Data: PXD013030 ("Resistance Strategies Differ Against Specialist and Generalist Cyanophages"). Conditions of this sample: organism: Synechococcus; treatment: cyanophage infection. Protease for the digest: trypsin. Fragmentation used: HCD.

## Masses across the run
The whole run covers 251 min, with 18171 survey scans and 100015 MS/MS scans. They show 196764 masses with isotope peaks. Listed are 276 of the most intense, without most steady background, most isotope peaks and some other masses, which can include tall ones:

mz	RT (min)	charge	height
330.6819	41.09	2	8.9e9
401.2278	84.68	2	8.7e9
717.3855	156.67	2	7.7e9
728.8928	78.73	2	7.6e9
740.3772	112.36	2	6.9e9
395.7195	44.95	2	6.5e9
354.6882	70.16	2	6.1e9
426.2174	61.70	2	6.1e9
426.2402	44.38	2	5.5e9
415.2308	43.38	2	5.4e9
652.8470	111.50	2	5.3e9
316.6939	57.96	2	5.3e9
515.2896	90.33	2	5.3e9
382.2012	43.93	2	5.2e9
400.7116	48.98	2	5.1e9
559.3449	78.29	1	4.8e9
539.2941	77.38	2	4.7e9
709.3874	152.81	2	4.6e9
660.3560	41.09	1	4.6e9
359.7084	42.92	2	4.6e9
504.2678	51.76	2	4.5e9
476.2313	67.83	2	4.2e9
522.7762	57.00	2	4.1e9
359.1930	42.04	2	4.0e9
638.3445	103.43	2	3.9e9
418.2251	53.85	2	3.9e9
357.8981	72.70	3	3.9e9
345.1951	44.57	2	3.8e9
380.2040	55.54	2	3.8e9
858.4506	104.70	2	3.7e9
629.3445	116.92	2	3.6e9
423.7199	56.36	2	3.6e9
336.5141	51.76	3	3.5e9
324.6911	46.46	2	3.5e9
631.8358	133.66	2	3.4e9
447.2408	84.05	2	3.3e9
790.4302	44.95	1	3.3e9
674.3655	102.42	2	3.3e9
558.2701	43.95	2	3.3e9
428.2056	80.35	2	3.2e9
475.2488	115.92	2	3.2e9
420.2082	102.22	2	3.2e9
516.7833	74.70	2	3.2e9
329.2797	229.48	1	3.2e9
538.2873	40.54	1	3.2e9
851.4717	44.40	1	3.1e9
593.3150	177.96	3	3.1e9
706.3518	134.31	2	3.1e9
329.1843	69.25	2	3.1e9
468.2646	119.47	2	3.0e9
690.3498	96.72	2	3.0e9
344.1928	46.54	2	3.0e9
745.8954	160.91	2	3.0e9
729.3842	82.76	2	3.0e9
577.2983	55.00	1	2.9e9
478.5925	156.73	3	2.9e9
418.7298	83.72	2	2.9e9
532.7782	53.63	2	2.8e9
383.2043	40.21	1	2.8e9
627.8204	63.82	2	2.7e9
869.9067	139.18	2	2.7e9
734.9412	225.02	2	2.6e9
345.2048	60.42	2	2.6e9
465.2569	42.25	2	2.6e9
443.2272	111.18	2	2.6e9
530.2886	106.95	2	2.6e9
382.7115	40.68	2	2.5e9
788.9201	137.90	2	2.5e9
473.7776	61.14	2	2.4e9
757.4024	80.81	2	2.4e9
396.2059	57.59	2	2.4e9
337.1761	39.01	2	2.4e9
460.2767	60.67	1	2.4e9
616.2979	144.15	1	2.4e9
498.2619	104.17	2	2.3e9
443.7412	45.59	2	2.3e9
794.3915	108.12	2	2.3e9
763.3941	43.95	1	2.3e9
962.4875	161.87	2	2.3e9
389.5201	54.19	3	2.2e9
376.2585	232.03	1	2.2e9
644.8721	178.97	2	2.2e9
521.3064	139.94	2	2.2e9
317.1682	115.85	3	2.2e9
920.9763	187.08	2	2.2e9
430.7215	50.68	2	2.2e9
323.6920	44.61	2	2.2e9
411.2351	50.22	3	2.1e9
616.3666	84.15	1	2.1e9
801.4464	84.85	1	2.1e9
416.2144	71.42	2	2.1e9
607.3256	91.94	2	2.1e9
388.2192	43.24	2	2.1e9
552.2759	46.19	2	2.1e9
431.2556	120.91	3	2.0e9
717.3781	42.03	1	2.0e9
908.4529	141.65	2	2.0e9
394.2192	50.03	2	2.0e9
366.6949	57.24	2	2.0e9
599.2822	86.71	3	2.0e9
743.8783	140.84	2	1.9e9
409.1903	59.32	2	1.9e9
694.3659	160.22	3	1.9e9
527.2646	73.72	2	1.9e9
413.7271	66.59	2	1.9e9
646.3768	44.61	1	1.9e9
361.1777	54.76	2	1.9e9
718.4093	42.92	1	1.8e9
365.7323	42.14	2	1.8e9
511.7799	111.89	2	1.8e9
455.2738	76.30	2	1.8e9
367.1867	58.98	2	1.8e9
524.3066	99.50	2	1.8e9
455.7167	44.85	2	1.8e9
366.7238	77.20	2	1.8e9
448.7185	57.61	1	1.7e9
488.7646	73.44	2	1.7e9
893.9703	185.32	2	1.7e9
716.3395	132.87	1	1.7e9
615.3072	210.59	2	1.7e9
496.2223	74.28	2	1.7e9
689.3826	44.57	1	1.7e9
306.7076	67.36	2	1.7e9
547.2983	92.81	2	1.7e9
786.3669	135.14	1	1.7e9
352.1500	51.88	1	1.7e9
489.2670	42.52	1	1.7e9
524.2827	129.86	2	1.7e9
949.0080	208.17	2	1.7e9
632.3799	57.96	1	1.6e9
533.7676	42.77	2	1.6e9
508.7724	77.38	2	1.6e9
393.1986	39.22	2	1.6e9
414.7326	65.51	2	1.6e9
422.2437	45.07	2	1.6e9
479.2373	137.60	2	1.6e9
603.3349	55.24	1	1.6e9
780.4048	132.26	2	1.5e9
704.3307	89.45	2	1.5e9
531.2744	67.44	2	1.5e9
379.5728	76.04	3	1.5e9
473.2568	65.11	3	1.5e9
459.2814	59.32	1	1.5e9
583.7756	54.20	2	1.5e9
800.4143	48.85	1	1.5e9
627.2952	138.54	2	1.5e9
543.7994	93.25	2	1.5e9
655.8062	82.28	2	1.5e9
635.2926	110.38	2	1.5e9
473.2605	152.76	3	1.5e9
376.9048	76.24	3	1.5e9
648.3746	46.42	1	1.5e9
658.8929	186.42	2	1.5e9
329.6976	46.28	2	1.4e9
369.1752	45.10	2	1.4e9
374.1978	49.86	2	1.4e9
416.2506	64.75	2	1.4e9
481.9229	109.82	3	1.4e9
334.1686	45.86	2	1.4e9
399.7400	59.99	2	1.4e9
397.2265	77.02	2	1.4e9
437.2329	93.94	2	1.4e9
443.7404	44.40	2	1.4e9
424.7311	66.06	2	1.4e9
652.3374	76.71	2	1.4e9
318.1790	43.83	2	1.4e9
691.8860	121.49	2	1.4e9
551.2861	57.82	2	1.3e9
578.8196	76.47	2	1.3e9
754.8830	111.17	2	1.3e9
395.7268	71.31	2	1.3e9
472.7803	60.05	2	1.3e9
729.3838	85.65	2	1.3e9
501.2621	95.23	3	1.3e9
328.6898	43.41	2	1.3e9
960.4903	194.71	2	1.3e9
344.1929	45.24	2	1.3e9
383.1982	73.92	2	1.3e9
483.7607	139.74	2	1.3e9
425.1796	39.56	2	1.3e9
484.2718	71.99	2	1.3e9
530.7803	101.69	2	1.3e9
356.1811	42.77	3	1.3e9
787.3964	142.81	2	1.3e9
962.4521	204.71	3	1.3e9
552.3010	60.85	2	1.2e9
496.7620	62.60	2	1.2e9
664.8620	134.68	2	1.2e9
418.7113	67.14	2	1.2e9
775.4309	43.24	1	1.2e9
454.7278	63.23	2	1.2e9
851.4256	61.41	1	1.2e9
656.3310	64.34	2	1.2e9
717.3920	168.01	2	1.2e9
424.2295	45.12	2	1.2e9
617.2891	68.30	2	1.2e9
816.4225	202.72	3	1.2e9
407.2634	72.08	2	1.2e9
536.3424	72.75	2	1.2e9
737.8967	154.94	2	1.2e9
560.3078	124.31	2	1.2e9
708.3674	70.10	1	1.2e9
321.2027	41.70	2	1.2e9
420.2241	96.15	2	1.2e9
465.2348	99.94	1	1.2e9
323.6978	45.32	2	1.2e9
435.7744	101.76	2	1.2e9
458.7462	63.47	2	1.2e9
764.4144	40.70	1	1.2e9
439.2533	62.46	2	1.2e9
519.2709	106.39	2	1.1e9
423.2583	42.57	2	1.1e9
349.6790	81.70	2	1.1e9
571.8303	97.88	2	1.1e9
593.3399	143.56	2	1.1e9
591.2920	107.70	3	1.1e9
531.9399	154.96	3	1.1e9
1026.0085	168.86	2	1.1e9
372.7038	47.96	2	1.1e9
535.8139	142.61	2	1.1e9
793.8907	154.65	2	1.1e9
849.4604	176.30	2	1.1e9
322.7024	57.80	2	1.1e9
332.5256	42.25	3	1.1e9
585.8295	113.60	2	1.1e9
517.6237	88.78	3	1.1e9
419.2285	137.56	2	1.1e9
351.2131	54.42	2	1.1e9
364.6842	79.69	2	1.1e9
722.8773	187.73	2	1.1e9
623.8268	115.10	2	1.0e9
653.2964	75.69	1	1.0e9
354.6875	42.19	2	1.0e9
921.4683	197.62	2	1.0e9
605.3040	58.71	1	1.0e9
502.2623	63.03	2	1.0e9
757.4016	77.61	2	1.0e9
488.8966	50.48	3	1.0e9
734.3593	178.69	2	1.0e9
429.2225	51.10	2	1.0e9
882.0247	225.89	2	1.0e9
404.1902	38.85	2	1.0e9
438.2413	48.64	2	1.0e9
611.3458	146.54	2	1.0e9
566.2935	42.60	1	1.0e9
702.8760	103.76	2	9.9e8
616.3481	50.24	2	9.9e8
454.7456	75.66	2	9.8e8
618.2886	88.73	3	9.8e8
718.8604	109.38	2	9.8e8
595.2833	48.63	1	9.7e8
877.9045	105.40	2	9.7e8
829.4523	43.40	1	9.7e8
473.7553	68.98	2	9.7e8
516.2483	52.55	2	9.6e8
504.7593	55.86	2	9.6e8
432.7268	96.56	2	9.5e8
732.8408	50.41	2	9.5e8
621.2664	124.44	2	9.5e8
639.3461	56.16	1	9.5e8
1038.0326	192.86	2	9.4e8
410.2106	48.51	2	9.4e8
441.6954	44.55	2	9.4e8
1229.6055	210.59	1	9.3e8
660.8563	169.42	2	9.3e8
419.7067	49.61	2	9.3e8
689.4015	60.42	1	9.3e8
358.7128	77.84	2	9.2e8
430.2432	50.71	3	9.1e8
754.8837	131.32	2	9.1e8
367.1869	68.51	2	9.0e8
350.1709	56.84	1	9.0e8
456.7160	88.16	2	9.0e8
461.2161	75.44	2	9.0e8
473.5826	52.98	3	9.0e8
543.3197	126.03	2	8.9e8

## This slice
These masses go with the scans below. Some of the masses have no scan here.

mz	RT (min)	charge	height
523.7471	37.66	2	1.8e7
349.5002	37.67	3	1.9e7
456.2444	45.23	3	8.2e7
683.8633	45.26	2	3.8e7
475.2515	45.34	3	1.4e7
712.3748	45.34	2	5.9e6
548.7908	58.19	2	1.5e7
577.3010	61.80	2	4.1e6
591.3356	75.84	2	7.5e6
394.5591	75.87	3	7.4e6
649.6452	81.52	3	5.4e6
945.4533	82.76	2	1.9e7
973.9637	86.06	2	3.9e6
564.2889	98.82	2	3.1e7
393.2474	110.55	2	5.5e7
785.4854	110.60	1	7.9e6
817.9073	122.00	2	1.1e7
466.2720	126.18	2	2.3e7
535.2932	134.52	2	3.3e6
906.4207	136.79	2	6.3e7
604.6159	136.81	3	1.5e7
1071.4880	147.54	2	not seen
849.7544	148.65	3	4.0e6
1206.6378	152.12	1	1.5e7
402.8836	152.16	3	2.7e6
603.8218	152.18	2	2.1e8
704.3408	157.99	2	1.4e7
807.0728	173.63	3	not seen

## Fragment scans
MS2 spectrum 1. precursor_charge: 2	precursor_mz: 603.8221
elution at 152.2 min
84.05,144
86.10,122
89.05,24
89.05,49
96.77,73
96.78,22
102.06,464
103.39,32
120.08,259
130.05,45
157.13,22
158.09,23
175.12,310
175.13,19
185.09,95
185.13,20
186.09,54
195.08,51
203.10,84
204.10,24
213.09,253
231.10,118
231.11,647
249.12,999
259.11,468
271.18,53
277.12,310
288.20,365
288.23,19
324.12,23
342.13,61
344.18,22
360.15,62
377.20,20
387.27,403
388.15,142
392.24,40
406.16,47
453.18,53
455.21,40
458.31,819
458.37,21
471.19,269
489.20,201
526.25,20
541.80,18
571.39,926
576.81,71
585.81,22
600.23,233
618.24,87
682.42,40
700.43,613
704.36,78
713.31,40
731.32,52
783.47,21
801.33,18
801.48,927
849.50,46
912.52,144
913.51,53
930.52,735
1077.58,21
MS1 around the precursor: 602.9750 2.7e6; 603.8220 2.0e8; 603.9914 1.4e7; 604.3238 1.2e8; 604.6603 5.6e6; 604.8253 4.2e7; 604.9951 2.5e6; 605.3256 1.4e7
Peptide: EFETELAVIR - confident
Marked peaks:
y1: 175.12
y2: 288.20
y3: 387.27
y4: 458.31
y5: 571.39
y6: 700.43
y7: 801.48
y8: 930.52
b2: 277.12
b3: 406.16
y1-NH3: 158.09
y2-NH3: 271.18
y6-H2O: 682.42
y7-H2O: 783.47
y7-H2O²⁺: 392.24
y8-H2O: 912.52
y8-NH3: 913.51
b2-H2O: 259.11
b3-H2O: 388.15
b4-H2O: 489.20
b5-H2O: 618.24
b6-H2O: 731.32
a1: 102.06
a2: 249.12
int LA-CO: 157.13
int LA: 185.13
int ET-CO: 203.10
int ET-H2O: 213.09
int ET: 231.10
int TEL: 344.18
imm E-H2O: 84.05
imm L/I: 86.10
imm F: 120.08

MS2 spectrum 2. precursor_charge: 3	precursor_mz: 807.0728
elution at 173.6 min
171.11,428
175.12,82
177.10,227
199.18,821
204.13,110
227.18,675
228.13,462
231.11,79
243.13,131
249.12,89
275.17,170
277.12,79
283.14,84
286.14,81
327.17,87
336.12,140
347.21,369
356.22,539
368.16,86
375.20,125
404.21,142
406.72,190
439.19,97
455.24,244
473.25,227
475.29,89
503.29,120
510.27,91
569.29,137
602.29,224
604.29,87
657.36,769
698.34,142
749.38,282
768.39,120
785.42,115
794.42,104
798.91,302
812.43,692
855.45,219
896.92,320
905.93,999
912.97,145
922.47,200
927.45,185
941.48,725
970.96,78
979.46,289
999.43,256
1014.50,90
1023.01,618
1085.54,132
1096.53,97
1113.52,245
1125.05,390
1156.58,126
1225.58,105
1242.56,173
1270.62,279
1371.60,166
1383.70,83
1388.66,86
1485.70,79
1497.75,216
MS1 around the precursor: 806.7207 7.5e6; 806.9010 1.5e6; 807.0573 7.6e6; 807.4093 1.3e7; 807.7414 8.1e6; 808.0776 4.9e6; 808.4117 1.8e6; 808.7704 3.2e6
Peptide: AVGFYGDLVNINAYHQPGVEAGK - confident
Marked peaks:
y2: 204.13
y3: 275.17
y4: 404.21
y7: 657.36
y8: 785.42
y10: 1085.54
y11: 1156.58
y12: 1270.62
y13: 1383.70
y14²⁺: 749.38
y15²⁺: 798.91
y16²⁺: 855.45
y17²⁺: 912.97
y18²⁺: 941.48
y19²⁺: 1023.01
y21²⁺: 1125.05
b2: 171.11
b3: 228.13
b4: 375.20
b9: 922.47
b14: 1497.75
y8-NH3: 768.39
y19-NH3²⁺: 1014.50
a4: 347.21
int GDL: 286.14
int YGD: 336.12
int GFY: 368.16

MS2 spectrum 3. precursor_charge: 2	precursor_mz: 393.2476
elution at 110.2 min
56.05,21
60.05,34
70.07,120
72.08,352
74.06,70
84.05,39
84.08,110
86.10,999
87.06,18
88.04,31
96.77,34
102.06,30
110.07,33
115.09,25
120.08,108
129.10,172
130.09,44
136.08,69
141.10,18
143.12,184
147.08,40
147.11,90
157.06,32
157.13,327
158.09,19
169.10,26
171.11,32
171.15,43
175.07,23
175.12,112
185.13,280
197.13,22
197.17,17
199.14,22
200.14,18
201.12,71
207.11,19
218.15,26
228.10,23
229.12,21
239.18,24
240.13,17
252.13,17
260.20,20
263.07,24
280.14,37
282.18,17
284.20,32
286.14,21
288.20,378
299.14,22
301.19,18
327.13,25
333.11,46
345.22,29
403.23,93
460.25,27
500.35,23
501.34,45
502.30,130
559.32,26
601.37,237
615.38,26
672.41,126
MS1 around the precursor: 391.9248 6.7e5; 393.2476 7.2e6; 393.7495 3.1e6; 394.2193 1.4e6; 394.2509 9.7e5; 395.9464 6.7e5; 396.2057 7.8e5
Peptide: LAVVDLR - fairly confident
Marked peaks:
y1: 175.12
y2: 288.20
y3: 403.23
y4: 502.30
y5: 601.37
y5²⁺: 301.19
y6: 672.41
b2: 185.13
b3: 284.20
y1-NH3: 158.09
a2: 157.13
int AV-CO: 143.12
int AV: 171.11
int VV-CO: 171.15
int VV: 199.14
int DL-CO: 201.12
int DL: 229.12
imm V: 72.08
imm L/I: 86.10
imm D: 88.04

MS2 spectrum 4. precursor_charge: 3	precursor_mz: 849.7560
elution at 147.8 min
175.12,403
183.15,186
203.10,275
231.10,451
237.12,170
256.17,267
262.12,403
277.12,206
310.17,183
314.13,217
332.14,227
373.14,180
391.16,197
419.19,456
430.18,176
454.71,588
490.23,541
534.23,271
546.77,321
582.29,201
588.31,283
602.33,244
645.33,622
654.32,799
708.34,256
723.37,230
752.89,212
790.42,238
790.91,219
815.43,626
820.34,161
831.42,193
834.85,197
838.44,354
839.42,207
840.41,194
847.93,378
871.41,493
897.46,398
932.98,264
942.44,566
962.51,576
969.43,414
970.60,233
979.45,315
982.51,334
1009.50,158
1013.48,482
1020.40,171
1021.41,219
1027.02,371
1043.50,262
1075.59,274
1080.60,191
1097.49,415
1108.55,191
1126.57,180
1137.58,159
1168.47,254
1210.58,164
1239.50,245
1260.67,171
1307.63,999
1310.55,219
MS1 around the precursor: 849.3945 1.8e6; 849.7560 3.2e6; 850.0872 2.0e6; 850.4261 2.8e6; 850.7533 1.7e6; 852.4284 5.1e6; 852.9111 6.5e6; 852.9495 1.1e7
Peptide: IDTEKDINNPM[Oxidation]GQLFGLGPSTQR - tentative
Marked peaks:
y1: 175.12
y5: 588.31
y6: 645.33
y8: 815.43
y9: 962.51
y10: 1075.59
y11²⁺: 602.33
y12: 1260.67
y14²⁺: 752.89
b9: 1043.50

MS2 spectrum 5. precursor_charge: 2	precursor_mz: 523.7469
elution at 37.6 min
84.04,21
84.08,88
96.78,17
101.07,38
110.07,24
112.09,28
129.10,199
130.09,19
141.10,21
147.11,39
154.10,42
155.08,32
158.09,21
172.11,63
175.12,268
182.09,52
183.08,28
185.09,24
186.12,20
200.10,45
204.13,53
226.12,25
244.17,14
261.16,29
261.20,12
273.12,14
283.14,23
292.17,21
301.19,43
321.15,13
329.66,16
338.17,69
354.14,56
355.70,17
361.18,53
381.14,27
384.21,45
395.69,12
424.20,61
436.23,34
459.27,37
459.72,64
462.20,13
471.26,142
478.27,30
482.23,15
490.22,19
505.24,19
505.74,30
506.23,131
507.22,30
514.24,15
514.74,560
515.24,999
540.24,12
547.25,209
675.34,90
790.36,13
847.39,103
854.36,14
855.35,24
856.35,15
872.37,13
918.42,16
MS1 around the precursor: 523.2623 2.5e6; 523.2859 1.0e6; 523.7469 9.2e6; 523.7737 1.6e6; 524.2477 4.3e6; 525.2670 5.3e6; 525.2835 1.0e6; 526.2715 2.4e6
Peptide: QAGDKGEADR - confident
Marked peaks:
y1: 175.12
y3: 361.18
y4: 490.22
y5: 547.25
y6: 675.34
y6²⁺: 338.17
y7: 790.36
y7²⁺: 395.69
y8: 847.39
y8²⁺: 424.20
y9: 918.42
y9²⁺: 459.72
b2: 200.10
b9: 872.37
y1-NH3: 158.09
y2-NH3: 273.12
y6-NH3²⁺: 329.66
b2-H2O: 182.09
b2-NH3: 183.08
b4-H2O: 354.14
b5-H2O: 482.23
b6-NH3: 540.24
b9-H2O: 854.36
b9-NH3: 855.35
a1: 101.07
a2: 172.11
p-H2O²⁺: 514.74
p-NH3²⁺: 515.24
int KG: 186.12
imm E-H2O: 84.04
imm K-NH3: 84.08
imm R-NH3: 112.09

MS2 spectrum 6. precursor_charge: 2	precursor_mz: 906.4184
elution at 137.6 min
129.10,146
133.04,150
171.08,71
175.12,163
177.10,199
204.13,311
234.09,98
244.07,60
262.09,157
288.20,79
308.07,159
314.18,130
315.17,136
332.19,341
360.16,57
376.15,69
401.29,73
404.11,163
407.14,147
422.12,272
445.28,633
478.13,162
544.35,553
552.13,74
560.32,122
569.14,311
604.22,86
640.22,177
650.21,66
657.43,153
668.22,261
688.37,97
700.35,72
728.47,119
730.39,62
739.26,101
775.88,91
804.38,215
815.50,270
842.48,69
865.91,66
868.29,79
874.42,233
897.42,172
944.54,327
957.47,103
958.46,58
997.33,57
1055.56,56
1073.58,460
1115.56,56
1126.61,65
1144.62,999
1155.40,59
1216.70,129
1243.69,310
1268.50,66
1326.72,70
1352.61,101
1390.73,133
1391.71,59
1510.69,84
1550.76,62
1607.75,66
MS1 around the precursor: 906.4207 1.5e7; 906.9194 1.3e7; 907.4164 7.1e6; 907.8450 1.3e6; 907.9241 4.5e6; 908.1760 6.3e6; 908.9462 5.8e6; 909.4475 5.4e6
Peptide: C[Carbamidomethyl]TC[Carbamidomethyl]M[Oxidation]VAEESAIVLQGK - confident
Marked peaks:
y2: 204.13
y3: 332.19
y4: 445.28
y5: 544.35
y6: 657.43
y7: 728.47
y8: 815.50
y9: 944.54
y10: 1073.58
y11: 1144.62
y12: 1243.69
y13: 1390.73
y14: 1550.76
y14²⁺: 775.88
b2: 262.09
b3: 422.12
b5: 668.22
b6: 739.26
b7: 868.29
b11: 1268.50
y1-H2O: 129.10
y3-H2O: 314.18
y3-NH3: 315.17
y11-H2O: 1126.61
y13-CH4SO: 1326.72
b2-H2O: 244.07
b3-H2O: 404.11
b5-CH4SO: 604.22
b5-H2O: 650.21
a1: 133.04
a2: 234.09
a5: 640.22
p-CH4SO²⁺: 874.42
p-H2O²⁺: 897.42
int C[Carbamidomethyl]M[Oxidation]: 308.07
int C[Carbamidomethyl]M[Oxidation]V: 407.14

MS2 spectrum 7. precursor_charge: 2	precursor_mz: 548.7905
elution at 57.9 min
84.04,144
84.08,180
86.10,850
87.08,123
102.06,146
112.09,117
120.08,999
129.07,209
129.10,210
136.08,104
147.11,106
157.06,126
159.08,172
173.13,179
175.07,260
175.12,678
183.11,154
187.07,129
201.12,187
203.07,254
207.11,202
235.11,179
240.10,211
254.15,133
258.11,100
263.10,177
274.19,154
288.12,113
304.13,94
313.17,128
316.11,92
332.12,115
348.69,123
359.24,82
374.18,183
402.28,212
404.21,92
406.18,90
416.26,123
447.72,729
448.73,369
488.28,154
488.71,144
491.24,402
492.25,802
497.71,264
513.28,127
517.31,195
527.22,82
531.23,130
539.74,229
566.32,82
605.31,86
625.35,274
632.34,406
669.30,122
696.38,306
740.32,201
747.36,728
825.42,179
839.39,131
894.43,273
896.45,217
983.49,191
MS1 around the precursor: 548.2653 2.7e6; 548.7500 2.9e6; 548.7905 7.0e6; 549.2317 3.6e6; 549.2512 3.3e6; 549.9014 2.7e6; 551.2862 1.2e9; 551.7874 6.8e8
Peptide: ISAEAHELAR - confident
Marked peaks:
y1: 175.12
y3: 359.24
y4: 488.28
y5²⁺: 313.17
y6: 696.38
y6²⁺: 348.69
y7: 825.42
y8: 896.45
y8²⁺: 448.73
y9: 983.49
y9²⁺: 492.25
b2: 201.12
y7-H2O²⁺: 404.21
b2-H2O: 183.11
b3-H2O: 254.15
a2: 173.13
int SAE: 288.12
imm E-H2O: 84.04
imm L/I: 86.10
imm E: 102.06
imm R-NH3: 112.09

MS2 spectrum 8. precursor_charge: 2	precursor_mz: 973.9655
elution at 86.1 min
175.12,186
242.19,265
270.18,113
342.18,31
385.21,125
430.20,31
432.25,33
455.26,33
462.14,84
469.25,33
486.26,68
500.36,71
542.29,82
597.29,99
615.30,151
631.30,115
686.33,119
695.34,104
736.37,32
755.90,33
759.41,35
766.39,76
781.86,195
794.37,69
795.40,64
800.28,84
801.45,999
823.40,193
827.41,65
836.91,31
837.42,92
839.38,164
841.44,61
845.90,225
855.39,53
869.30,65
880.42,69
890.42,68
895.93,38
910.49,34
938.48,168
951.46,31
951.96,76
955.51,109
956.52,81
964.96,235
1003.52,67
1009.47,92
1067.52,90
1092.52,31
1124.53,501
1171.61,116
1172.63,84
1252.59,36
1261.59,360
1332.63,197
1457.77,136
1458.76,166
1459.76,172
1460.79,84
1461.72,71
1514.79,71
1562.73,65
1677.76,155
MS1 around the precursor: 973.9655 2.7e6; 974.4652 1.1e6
Peptide: [Carbamidomethyl]-VIDTEAHGETAAGSQTFR - leaning
Marked peaks:
y1: 175.12
y6: 695.34
y7: 766.39
y8: 837.42
y9: 938.48
y10: 1067.52
y11: 1124.53
y12: 1261.59
y12²⁺: 631.30
y13: 1332.63
y15: 1562.73
y15²⁺: 781.86
y16: 1677.76
y16²⁺: 839.38
y17²⁺: 895.93
b2: 270.18
b3: 385.21
b4: 486.26
b5: 615.30
b6: 686.33
b7: 823.40
b8: 880.42
b9: 1009.47
b12: 1252.59
b5-H2O: 597.29
a2: 242.19
a7: 795.40
p-H2O²⁺: 964.96

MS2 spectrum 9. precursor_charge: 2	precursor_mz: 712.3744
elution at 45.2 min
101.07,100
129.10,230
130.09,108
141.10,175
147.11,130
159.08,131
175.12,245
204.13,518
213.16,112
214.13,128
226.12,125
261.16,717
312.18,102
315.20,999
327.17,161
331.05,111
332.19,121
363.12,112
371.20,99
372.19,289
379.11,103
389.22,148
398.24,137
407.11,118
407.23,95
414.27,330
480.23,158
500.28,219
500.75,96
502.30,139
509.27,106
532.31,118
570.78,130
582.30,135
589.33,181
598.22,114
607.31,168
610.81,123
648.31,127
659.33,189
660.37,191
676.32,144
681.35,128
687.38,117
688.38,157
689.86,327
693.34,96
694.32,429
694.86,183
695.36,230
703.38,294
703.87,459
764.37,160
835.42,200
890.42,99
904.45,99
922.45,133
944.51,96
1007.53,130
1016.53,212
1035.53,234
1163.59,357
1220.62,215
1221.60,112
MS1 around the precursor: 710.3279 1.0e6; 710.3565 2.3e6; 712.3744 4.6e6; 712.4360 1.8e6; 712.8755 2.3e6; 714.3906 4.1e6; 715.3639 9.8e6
Peptide: unknown

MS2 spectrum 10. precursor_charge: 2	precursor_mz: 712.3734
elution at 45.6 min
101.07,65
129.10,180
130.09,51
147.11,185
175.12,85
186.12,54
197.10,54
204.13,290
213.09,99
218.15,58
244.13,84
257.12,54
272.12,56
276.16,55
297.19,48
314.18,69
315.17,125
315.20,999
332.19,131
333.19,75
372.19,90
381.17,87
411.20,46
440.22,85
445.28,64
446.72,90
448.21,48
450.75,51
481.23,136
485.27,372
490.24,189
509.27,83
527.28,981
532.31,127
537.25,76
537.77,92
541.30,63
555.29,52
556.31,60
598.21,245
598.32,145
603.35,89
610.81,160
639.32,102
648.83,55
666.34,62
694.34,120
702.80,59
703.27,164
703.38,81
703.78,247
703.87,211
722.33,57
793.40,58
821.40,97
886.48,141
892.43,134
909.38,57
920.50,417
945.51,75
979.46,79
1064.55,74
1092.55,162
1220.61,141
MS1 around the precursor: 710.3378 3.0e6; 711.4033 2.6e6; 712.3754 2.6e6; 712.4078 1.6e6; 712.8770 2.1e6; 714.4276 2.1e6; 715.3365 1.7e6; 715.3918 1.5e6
Peptide: GRH[Carbamidomethyl]EGQVASLQGK - tentative; GRHE[Carbamidomethyl]GQVASLQGK - doubtful
These differ only in where the modification sits.
Marked peaks (top candidate):
y1: 147.11
y2: 204.13
y3: 332.19
y4: 445.28
y5: 532.31
y6: 603.35
b4: 537.25
b6: 722.33
b7: 821.40
b7²⁺: 411.20
b8: 892.43
b8²⁺: 446.72
b9: 979.46
b9²⁺: 490.24
b10: 1092.55
b11: 1220.61
b11²⁺: 610.81
b12²⁺: 639.32
y1-H2O: 129.10
y1-NH3: 130.09
y2-H2O: 186.12
y3-H2O: 314.18
y3-NH3: 315.17
b2-NH3: 197.10
b9-H2O²⁺: 481.23
b10-H2O²⁺: 537.77
a6: 694.34
a7: 793.40
imm Q: 101.07

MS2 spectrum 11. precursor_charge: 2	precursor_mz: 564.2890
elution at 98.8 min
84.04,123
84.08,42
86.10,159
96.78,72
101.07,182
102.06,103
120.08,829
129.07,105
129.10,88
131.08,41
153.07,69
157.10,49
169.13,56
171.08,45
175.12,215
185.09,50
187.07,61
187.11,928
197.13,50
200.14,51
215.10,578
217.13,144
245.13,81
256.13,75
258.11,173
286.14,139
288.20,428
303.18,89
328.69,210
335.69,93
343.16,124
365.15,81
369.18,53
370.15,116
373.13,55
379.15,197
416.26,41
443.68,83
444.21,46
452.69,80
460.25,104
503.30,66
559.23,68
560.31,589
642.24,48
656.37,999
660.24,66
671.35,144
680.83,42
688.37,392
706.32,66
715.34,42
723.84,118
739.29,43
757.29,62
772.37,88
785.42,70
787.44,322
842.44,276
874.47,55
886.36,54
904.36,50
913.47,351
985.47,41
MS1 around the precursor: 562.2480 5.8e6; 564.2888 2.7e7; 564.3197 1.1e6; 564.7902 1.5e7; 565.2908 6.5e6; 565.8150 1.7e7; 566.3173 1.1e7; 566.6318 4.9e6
Peptide: DVAGEPVGDLR - confident
Marked peaks:
y1: 175.12
y2: 288.20
y4: 460.25
y6: 656.37
y6²⁺: 328.69
y7: 785.42
y8: 842.44
y9: 913.47
b2: 215.10
b3: 286.14
b4: 343.16
a2: 187.11
int AG-CO: 101.07
int AG: 129.07
int VG-CO: 129.10
int VG: 157.10
int PV-CO: 169.13
int GE: 187.07
int PV: 197.13
int AGE: 258.11
int PVGD: 369.18
imm E-H2O: 84.04
imm L/I: 86.10
imm E: 102.06

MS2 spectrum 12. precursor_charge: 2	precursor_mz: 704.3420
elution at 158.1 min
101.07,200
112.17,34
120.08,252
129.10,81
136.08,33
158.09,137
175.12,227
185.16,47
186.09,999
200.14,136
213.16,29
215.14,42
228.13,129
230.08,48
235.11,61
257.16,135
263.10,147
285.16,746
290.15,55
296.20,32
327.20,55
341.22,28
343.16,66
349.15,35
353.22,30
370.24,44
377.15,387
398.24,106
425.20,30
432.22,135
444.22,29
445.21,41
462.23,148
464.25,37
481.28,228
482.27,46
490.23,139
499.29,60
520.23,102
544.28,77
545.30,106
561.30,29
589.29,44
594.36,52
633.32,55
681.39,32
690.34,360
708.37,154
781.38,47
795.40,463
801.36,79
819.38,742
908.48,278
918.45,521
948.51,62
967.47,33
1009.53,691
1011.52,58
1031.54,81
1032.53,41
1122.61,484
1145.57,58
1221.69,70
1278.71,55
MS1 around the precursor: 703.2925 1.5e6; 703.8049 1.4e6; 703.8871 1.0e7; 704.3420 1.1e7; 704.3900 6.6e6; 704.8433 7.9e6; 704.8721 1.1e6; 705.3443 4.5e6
Peptide: FDNLVEGLTEDR - confident
Marked peaks:
y1: 175.12
y2: 290.15
y4: 520.23
y5: 633.32
y6: 690.34
y7: 819.38
y8: 918.45
y9: 1031.54
y10: 1145.57
b2: 263.10
b3: 377.15
b4: 490.23
b5: 589.29
y1-NH3: 158.09
a2: 235.11
a3: 349.15
a4: 462.23
a5: 561.30
int NLV: 327.20
int DNL: 343.16
imm F: 120.08

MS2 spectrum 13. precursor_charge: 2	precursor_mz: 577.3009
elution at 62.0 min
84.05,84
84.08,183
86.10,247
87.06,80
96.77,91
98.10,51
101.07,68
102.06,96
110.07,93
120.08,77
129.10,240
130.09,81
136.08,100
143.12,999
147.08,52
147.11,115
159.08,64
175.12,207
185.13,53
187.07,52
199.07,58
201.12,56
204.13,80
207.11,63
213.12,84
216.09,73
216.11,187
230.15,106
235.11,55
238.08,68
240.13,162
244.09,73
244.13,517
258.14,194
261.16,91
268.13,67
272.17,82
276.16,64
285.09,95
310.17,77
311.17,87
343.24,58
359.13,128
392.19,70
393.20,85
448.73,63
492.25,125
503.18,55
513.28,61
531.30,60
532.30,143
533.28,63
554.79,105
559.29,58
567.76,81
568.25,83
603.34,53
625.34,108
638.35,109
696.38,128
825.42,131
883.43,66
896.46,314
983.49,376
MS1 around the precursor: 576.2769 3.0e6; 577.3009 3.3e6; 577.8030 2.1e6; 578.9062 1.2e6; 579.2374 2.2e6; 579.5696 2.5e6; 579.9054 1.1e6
Against scan 7, the neutral mass is about 57.02 Da heavier. Shared peaks include that scan's y1, y6, y7, y8, y8²⁺, y9 and y9²⁺. Moved by the same mass: scan 7's b2 to 258.14.
Peptide: [Carbamidomethyl]-ISAEAHELAR - leaning
Marked peaks:
y1: 175.12
y5: 625.34
y6: 696.38
y7: 825.42
y8: 896.46
y8²⁺: 448.73
y9: 983.49
y9²⁺: 492.25
b2: 258.14
b2-H2O: 240.13
b3-H2O: 311.17
a1: 143.12
a2: 230.15
int SA: 159.08
int LA: 185.13
imm E-H2O: 84.05
imm L/I: 86.10
imm E: 102.06
imm H: 110.07

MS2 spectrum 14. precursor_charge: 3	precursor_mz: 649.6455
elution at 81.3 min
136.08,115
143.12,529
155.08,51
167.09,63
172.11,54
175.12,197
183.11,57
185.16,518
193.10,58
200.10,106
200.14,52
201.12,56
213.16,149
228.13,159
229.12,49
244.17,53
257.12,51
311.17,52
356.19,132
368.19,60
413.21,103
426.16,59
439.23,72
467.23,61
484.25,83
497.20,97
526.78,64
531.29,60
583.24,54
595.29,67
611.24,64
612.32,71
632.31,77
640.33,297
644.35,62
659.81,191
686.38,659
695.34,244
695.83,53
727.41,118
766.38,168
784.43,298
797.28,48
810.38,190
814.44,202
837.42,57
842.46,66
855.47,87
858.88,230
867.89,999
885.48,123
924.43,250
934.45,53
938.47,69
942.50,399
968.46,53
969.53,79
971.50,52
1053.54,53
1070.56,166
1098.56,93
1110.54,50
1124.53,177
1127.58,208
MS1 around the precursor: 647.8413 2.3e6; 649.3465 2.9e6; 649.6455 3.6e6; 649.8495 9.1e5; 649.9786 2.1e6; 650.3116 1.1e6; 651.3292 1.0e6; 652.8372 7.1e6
Peptide: VIDTEAH[Carbamidomethyl]GETAAGSQTFR - leaning
Marked peaks:
y1: 175.12
y6: 695.34
y7: 766.38
y8: 837.42
y9: 938.47
y11: 1124.53
y12²⁺: 659.81
y15²⁺: 810.38
y16²⁺: 867.89
y17²⁺: 924.43
b2: 213.16
y16-H2O²⁺: 858.88
a2: 185.16
int AAG: 200.10

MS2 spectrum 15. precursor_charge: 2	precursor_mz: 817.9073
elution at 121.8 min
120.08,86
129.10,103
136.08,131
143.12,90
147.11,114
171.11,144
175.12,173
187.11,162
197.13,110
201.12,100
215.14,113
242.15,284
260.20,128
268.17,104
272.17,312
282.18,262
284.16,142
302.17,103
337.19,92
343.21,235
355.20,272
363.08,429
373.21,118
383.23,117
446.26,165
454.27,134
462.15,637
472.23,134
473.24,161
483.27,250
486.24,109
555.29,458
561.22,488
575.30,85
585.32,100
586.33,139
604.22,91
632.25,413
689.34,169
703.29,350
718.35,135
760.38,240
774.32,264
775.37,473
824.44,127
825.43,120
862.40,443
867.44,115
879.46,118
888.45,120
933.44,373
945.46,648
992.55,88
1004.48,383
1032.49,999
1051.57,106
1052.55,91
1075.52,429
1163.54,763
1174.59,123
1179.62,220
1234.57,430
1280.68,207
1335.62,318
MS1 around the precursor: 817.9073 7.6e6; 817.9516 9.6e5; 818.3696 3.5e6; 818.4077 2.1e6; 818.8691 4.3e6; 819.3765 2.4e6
Peptide: VSLTAMSGQANEGELK - confident
Marked peaks:
y1: 147.11
y2: 260.20
y4: 446.26
y5: 575.30
y6: 689.34
y7: 760.38
y8: 888.45
y9: 945.46
y10: 1032.49
y11: 1163.54
y12: 1234.57
y13: 1335.62
b2: 187.11
y1-H2O: 129.10
b3-H2O: 282.18
b4-H2O: 383.23
b5-H2O: 454.27
int SLT-H2O: 284.16
int SLT: 302.17
int SLTA: 373.21
Probably mixed in: VAALTGAQVNNLPNPR, charge 2, m/z 817.95; its peaks: b2 171.11, y1 175.12, b3 242.15, y2 272.17, y4 483.27, y7 824.44, y9 1051.57, y11 1179.62, y12 1280.68

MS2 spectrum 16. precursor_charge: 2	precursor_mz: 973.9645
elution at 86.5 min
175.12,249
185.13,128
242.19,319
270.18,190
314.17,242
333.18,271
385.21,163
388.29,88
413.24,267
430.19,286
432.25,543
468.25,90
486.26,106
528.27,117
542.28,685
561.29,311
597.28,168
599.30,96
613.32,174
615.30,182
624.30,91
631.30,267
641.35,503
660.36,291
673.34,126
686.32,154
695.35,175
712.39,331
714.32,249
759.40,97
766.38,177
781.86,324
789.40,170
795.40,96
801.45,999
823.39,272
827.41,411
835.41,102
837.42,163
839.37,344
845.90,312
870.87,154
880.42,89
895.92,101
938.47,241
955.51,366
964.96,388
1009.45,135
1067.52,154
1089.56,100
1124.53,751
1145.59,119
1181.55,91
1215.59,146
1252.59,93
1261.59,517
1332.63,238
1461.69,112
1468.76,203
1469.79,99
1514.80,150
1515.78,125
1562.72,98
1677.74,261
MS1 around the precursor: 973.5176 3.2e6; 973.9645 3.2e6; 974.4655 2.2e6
Peptide: [Carbamidomethyl]-VIDTEAHGETAAGSQTFR - leaning
Marked peaks:
y1: 175.12
y6: 695.35
y7: 766.38
y8: 837.42
y9: 938.47
y10: 1067.52
y11: 1124.53
y12: 1261.59
y12²⁺: 631.30
y13: 1332.63
y15: 1562.72
y15²⁺: 781.86
y16: 1677.74
y16²⁺: 839.37
y17²⁺: 895.92
b2: 270.18
b3: 385.21
b4: 486.26
b5: 615.30
b7: 823.39
b8: 880.42
b9: 1009.45
b11: 1181.55
b12: 1252.59
b4-H2O: 468.25
b5-H2O: 597.28
a2: 242.19
a7: 795.40
p-H2O²⁺: 964.96

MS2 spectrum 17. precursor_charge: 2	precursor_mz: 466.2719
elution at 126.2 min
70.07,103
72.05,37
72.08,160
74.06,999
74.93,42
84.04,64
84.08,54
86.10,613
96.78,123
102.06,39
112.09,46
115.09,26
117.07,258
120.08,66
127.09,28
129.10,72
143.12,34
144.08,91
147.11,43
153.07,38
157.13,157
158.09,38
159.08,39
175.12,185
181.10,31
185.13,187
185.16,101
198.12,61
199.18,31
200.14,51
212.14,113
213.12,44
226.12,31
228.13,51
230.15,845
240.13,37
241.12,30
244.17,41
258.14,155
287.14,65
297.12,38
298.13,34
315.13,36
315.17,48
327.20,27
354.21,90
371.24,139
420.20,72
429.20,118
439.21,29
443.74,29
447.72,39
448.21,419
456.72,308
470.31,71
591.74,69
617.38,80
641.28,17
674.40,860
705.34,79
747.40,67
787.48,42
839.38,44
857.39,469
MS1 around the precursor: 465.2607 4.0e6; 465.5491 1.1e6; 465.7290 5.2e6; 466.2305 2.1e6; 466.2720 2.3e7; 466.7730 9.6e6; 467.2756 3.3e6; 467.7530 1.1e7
Peptide: [Carbamidomethyl]-SLGFVPVR - fairly confident
Marked peaks:
y1: 175.12
y3: 371.24
y4: 470.31
y5: 617.38
y6: 674.40
y7: 787.48
b2: 258.14
b3: 315.17
y1-NH3: 158.09
y3-NH3: 354.21
b2-H2O: 240.13
a1: 117.07
a2: 230.15
imm P: 70.07
imm V: 72.08
imm L/I: 86.10
imm R-NH3: 112.09
imm F: 120.08

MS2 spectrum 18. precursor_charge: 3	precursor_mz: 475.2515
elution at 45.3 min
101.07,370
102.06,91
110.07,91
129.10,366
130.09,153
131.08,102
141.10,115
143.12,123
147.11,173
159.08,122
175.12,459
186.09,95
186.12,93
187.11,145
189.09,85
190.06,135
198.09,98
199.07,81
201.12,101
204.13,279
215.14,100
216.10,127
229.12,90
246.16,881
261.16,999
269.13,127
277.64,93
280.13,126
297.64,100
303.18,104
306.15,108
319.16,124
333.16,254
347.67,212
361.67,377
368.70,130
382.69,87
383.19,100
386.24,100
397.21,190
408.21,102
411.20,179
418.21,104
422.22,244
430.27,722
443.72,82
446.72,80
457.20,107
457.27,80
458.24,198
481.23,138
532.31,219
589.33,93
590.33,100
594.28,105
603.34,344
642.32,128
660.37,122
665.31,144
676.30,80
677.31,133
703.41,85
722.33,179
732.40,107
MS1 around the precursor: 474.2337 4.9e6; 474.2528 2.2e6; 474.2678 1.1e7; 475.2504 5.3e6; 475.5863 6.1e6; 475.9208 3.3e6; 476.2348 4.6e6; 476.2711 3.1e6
Peptide: GRH[Carbamidomethyl]EGQVASLQGK - tentative; [Carbamidomethyl]-GRHEGQVASLQGK - doubtful
These differ only in where the modification sits.
Marked peaks (top candidate):
y1: 147.11
y2: 204.13
y5: 532.31
y6: 603.34
b3: 408.21
b4²⁺: 269.13
b5: 594.28
b5²⁺: 297.64
b6: 722.33
b6²⁺: 361.67
b7²⁺: 411.20
b8²⁺: 446.72
y1-H2O: 129.10
y1-NH3: 130.09
y2-H2O: 186.12
y2-NH3: 187.11
b9-H2O²⁺: 481.23
imm Q: 101.07
imm E: 102.06
imm H: 110.07

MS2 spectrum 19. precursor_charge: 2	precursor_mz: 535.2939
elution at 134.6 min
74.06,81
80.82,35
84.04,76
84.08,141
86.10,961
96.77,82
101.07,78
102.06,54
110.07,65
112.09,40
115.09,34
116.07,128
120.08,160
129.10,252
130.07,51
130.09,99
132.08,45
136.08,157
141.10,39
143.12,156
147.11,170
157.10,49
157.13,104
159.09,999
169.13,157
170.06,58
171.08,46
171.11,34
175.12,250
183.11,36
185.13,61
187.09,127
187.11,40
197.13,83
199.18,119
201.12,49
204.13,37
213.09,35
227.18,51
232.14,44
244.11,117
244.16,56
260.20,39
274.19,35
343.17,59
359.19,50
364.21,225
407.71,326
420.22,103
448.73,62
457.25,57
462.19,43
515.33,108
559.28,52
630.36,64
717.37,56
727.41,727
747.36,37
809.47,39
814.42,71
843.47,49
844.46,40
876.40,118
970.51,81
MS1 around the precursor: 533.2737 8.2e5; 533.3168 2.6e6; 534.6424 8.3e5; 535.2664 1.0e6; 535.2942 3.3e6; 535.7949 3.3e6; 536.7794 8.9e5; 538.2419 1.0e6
Peptide: VGWPDQIVR - confident
Marked peaks:
y1: 175.12
y2: 274.19
y4: 515.33
y5: 630.36
y6: 727.41
y6²⁺: 364.21
y7²⁺: 457.25
y8: 970.51
b2: 157.10
b3: 343.17
y7-NH3²⁺: 448.73
a2: 129.10
int PD: 213.09
int GW: 244.11
imm Q-NH3: 84.04
imm L/I: 86.10
imm Q: 101.07
imm R-NH3: 112.09
imm W: 159.09

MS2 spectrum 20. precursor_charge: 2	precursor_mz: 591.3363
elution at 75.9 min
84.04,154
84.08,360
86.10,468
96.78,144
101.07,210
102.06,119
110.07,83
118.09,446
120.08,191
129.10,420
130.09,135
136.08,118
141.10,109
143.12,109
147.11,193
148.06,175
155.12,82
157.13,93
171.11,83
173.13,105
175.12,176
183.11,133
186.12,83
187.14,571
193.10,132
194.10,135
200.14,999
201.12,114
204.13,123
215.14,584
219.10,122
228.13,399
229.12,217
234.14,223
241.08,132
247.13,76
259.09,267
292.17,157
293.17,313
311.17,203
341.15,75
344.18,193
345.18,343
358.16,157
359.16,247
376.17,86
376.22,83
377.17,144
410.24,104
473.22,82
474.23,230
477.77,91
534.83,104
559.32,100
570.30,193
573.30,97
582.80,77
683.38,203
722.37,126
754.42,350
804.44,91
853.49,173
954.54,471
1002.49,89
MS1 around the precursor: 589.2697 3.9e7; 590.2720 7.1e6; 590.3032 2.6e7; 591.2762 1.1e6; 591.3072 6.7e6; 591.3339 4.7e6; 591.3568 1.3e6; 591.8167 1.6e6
Peptide: NITVALGHSAAK - confident
Marked peaks:
y1: 147.11
y4: 376.22
y6: 570.30
y7: 683.38
y8: 754.42
y9: 853.49
y10: 954.54
y10²⁺: 477.77
b2: 228.13
y1-H2O: 129.10
y1-NH3: 130.09
y2-NH3: 201.12
b3-H2O: 311.17
b4-H2O: 410.24
a2: 200.14
imm K-NH3: 84.08
imm L/I: 86.10
imm H: 110.07

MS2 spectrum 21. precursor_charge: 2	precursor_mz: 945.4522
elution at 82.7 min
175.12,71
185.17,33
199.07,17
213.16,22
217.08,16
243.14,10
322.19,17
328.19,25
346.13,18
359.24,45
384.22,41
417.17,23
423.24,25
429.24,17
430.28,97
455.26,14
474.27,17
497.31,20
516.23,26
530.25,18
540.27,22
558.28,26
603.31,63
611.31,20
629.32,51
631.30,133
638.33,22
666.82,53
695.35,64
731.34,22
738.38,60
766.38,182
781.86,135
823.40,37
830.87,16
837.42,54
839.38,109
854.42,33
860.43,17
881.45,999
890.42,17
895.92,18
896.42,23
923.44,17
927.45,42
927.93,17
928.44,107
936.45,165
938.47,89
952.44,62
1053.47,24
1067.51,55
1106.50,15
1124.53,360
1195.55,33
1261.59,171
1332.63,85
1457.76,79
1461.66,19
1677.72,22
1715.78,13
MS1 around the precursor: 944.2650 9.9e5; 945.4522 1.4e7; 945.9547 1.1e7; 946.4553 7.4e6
Peptide: VIDTEAHGETAAGSQTFR - confident
Marked peaks:
y1: 175.12
y2: 322.19
y3: 423.24
y5: 638.33
y6: 695.35
y8: 837.42
y9: 938.47
y10: 1067.51
y12: 1261.59
y12²⁺: 631.30
y13: 1332.63
y13²⁺: 666.82
y14: 1461.66
y14²⁺: 731.34
y15²⁺: 781.86
y16: 1677.72
y16²⁺: 839.38
y17²⁺: 895.92
b2: 213.16
b3: 328.19
b4: 429.24
b5: 558.28
b6: 629.32
b7: 766.38
b8: 823.40
b9: 952.44
b10: 1053.47
b11: 1124.53
b12: 1195.55
b17: 1715.78
y16-NH3²⁺: 830.87
b5-H2O: 540.27
b6-H2O: 611.31
b11-H2O: 1106.50
a2: 185.17
a7: 738.38
p-H2O²⁺: 936.45
int DTEA: 417.17
y17²⁺ M+1: 896.42

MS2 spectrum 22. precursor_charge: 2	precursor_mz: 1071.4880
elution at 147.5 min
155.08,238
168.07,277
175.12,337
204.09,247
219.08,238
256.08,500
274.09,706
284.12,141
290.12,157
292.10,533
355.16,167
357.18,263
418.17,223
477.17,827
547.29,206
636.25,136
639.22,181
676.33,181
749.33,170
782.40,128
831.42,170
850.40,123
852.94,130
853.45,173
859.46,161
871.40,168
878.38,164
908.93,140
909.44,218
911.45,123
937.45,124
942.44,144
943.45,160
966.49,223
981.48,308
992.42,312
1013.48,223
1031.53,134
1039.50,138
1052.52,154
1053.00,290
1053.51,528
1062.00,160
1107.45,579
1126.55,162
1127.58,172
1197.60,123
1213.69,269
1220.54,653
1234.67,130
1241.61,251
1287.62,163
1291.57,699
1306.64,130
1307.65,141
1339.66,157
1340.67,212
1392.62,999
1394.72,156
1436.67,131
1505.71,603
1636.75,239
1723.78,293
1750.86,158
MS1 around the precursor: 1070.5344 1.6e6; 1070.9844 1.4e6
Peptide: AM[Oxidation]AQSMLTALDNSDEGSVER selected as M+1 - fairly confident
Marked peaks:
y1: 175.12
y5: 547.29
y6: 676.33
y8: 878.38
y9: 992.42
y10: 1107.45
y11: 1220.54
y12: 1291.57
y13: 1392.62
y14: 1505.71
y15: 1636.75
y16: 1723.78
b2: 219.08
b3: 290.12
b4: 418.17
b6: 636.25
b7: 749.33
b2-CH4SO: 155.08

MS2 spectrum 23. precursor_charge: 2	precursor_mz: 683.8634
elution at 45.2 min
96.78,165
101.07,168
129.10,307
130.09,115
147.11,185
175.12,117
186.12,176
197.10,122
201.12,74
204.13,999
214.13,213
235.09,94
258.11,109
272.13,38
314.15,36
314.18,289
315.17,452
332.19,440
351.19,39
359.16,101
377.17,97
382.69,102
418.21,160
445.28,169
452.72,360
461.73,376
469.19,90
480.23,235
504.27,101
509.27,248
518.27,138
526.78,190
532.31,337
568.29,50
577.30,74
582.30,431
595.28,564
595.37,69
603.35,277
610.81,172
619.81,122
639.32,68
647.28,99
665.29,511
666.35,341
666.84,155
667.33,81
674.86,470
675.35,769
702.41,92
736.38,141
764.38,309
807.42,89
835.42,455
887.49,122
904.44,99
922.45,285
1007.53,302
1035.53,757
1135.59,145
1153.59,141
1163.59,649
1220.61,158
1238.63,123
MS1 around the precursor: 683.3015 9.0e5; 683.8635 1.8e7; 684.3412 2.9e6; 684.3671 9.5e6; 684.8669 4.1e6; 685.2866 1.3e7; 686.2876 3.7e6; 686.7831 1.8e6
Peptide: GRHEGQVASLQGK - confident
Marked peaks:
y1: 147.11
y2: 204.13
y3: 332.19
y4: 445.28
y5: 532.31
y6: 603.35
y7: 702.41
y9: 887.49
y11: 1153.59
y11²⁺: 577.30
b2: 214.13
b3: 351.19
b4: 480.23
b7: 764.38
b7²⁺: 382.69
b8: 835.42
b8²⁺: 418.21
b9: 922.45
b9²⁺: 461.73
b10: 1035.53
b10²⁺: 518.27
b11: 1163.59
b11²⁺: 582.30
b12: 1220.61
b12²⁺: 610.81
y1-H2O: 129.10
y1-NH3: 130.09
y2-H2O: 186.12
y3-H2O: 314.18
y3-NH3: 315.17
y11-H2O: 1135.59
y11-H2O²⁺: 568.29
b2-NH3: 197.10
b9-H2O: 904.44
b9-H2O²⁺: 452.72
b10-H2O²⁺: 509.27
a7: 736.38
a8: 807.42
a10: 1007.53
p-H2O²⁺: 674.86
p-NH3²⁺: 675.35
int SL: 201.12
imm Q: 101.07

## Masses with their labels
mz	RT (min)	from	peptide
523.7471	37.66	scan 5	QAGDKGEADR
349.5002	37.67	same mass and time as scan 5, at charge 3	QAGDKGEADR
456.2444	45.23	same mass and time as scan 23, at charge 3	GRHEGQVASLQGK
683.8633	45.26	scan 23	GRHEGQVASLQGK
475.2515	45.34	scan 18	GRH[Carbamidomethyl]EGQVASLQGK (only a guess)
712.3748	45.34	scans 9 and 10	GRH[Carbamidomethyl]EGQVASLQGK (uncertain)
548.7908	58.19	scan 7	ISAEAHELAR
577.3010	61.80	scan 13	[Carbamidomethyl]-ISAEAHELAR (uncertain)
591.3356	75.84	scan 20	NITVALGHSAAK
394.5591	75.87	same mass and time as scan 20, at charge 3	NITVALGHSAAK
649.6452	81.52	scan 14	VIDTEAH[Carbamidomethyl]GETAAGSQTFR (uncertain)
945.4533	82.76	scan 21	VIDTEAHGETAAGSQTFR
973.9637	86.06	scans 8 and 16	[Carbamidomethyl]-VIDTEAHGETAAGSQTFR (uncertain)
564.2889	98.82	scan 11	DVAGEPVGDLR
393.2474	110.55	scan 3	LAVVDLR
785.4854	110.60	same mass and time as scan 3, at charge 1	LAVVDLR
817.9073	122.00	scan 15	VSLTAMSGQANEGELK
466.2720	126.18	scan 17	[Carbamidomethyl]-SLGFVPVR
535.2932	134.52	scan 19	VGWPDQIVR
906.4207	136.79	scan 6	C[Carbamidomethyl]TC[Carbamidomethyl]M[Oxidation]VAEESAIVLQGK
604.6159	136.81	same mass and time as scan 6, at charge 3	C[Carbamidomethyl]TC[Carbamidomethyl]M[Oxidation]VAEESAIVLQGK
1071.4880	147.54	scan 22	AM[Oxidation]AQSMLTALDNSDEGSVER selected as M+1
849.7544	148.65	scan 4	IDTEKDINNPM[Oxidation]GQLFGLGPSTQR (only a guess)
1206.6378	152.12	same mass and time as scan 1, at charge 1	EFETELAVIR
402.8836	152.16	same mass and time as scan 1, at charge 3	EFETELAVIR
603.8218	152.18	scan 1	EFETELAVIR
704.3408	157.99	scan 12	FDNLVEGLTEDR
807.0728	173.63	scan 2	AVGFYGDLVNINAYHQPGVEAGK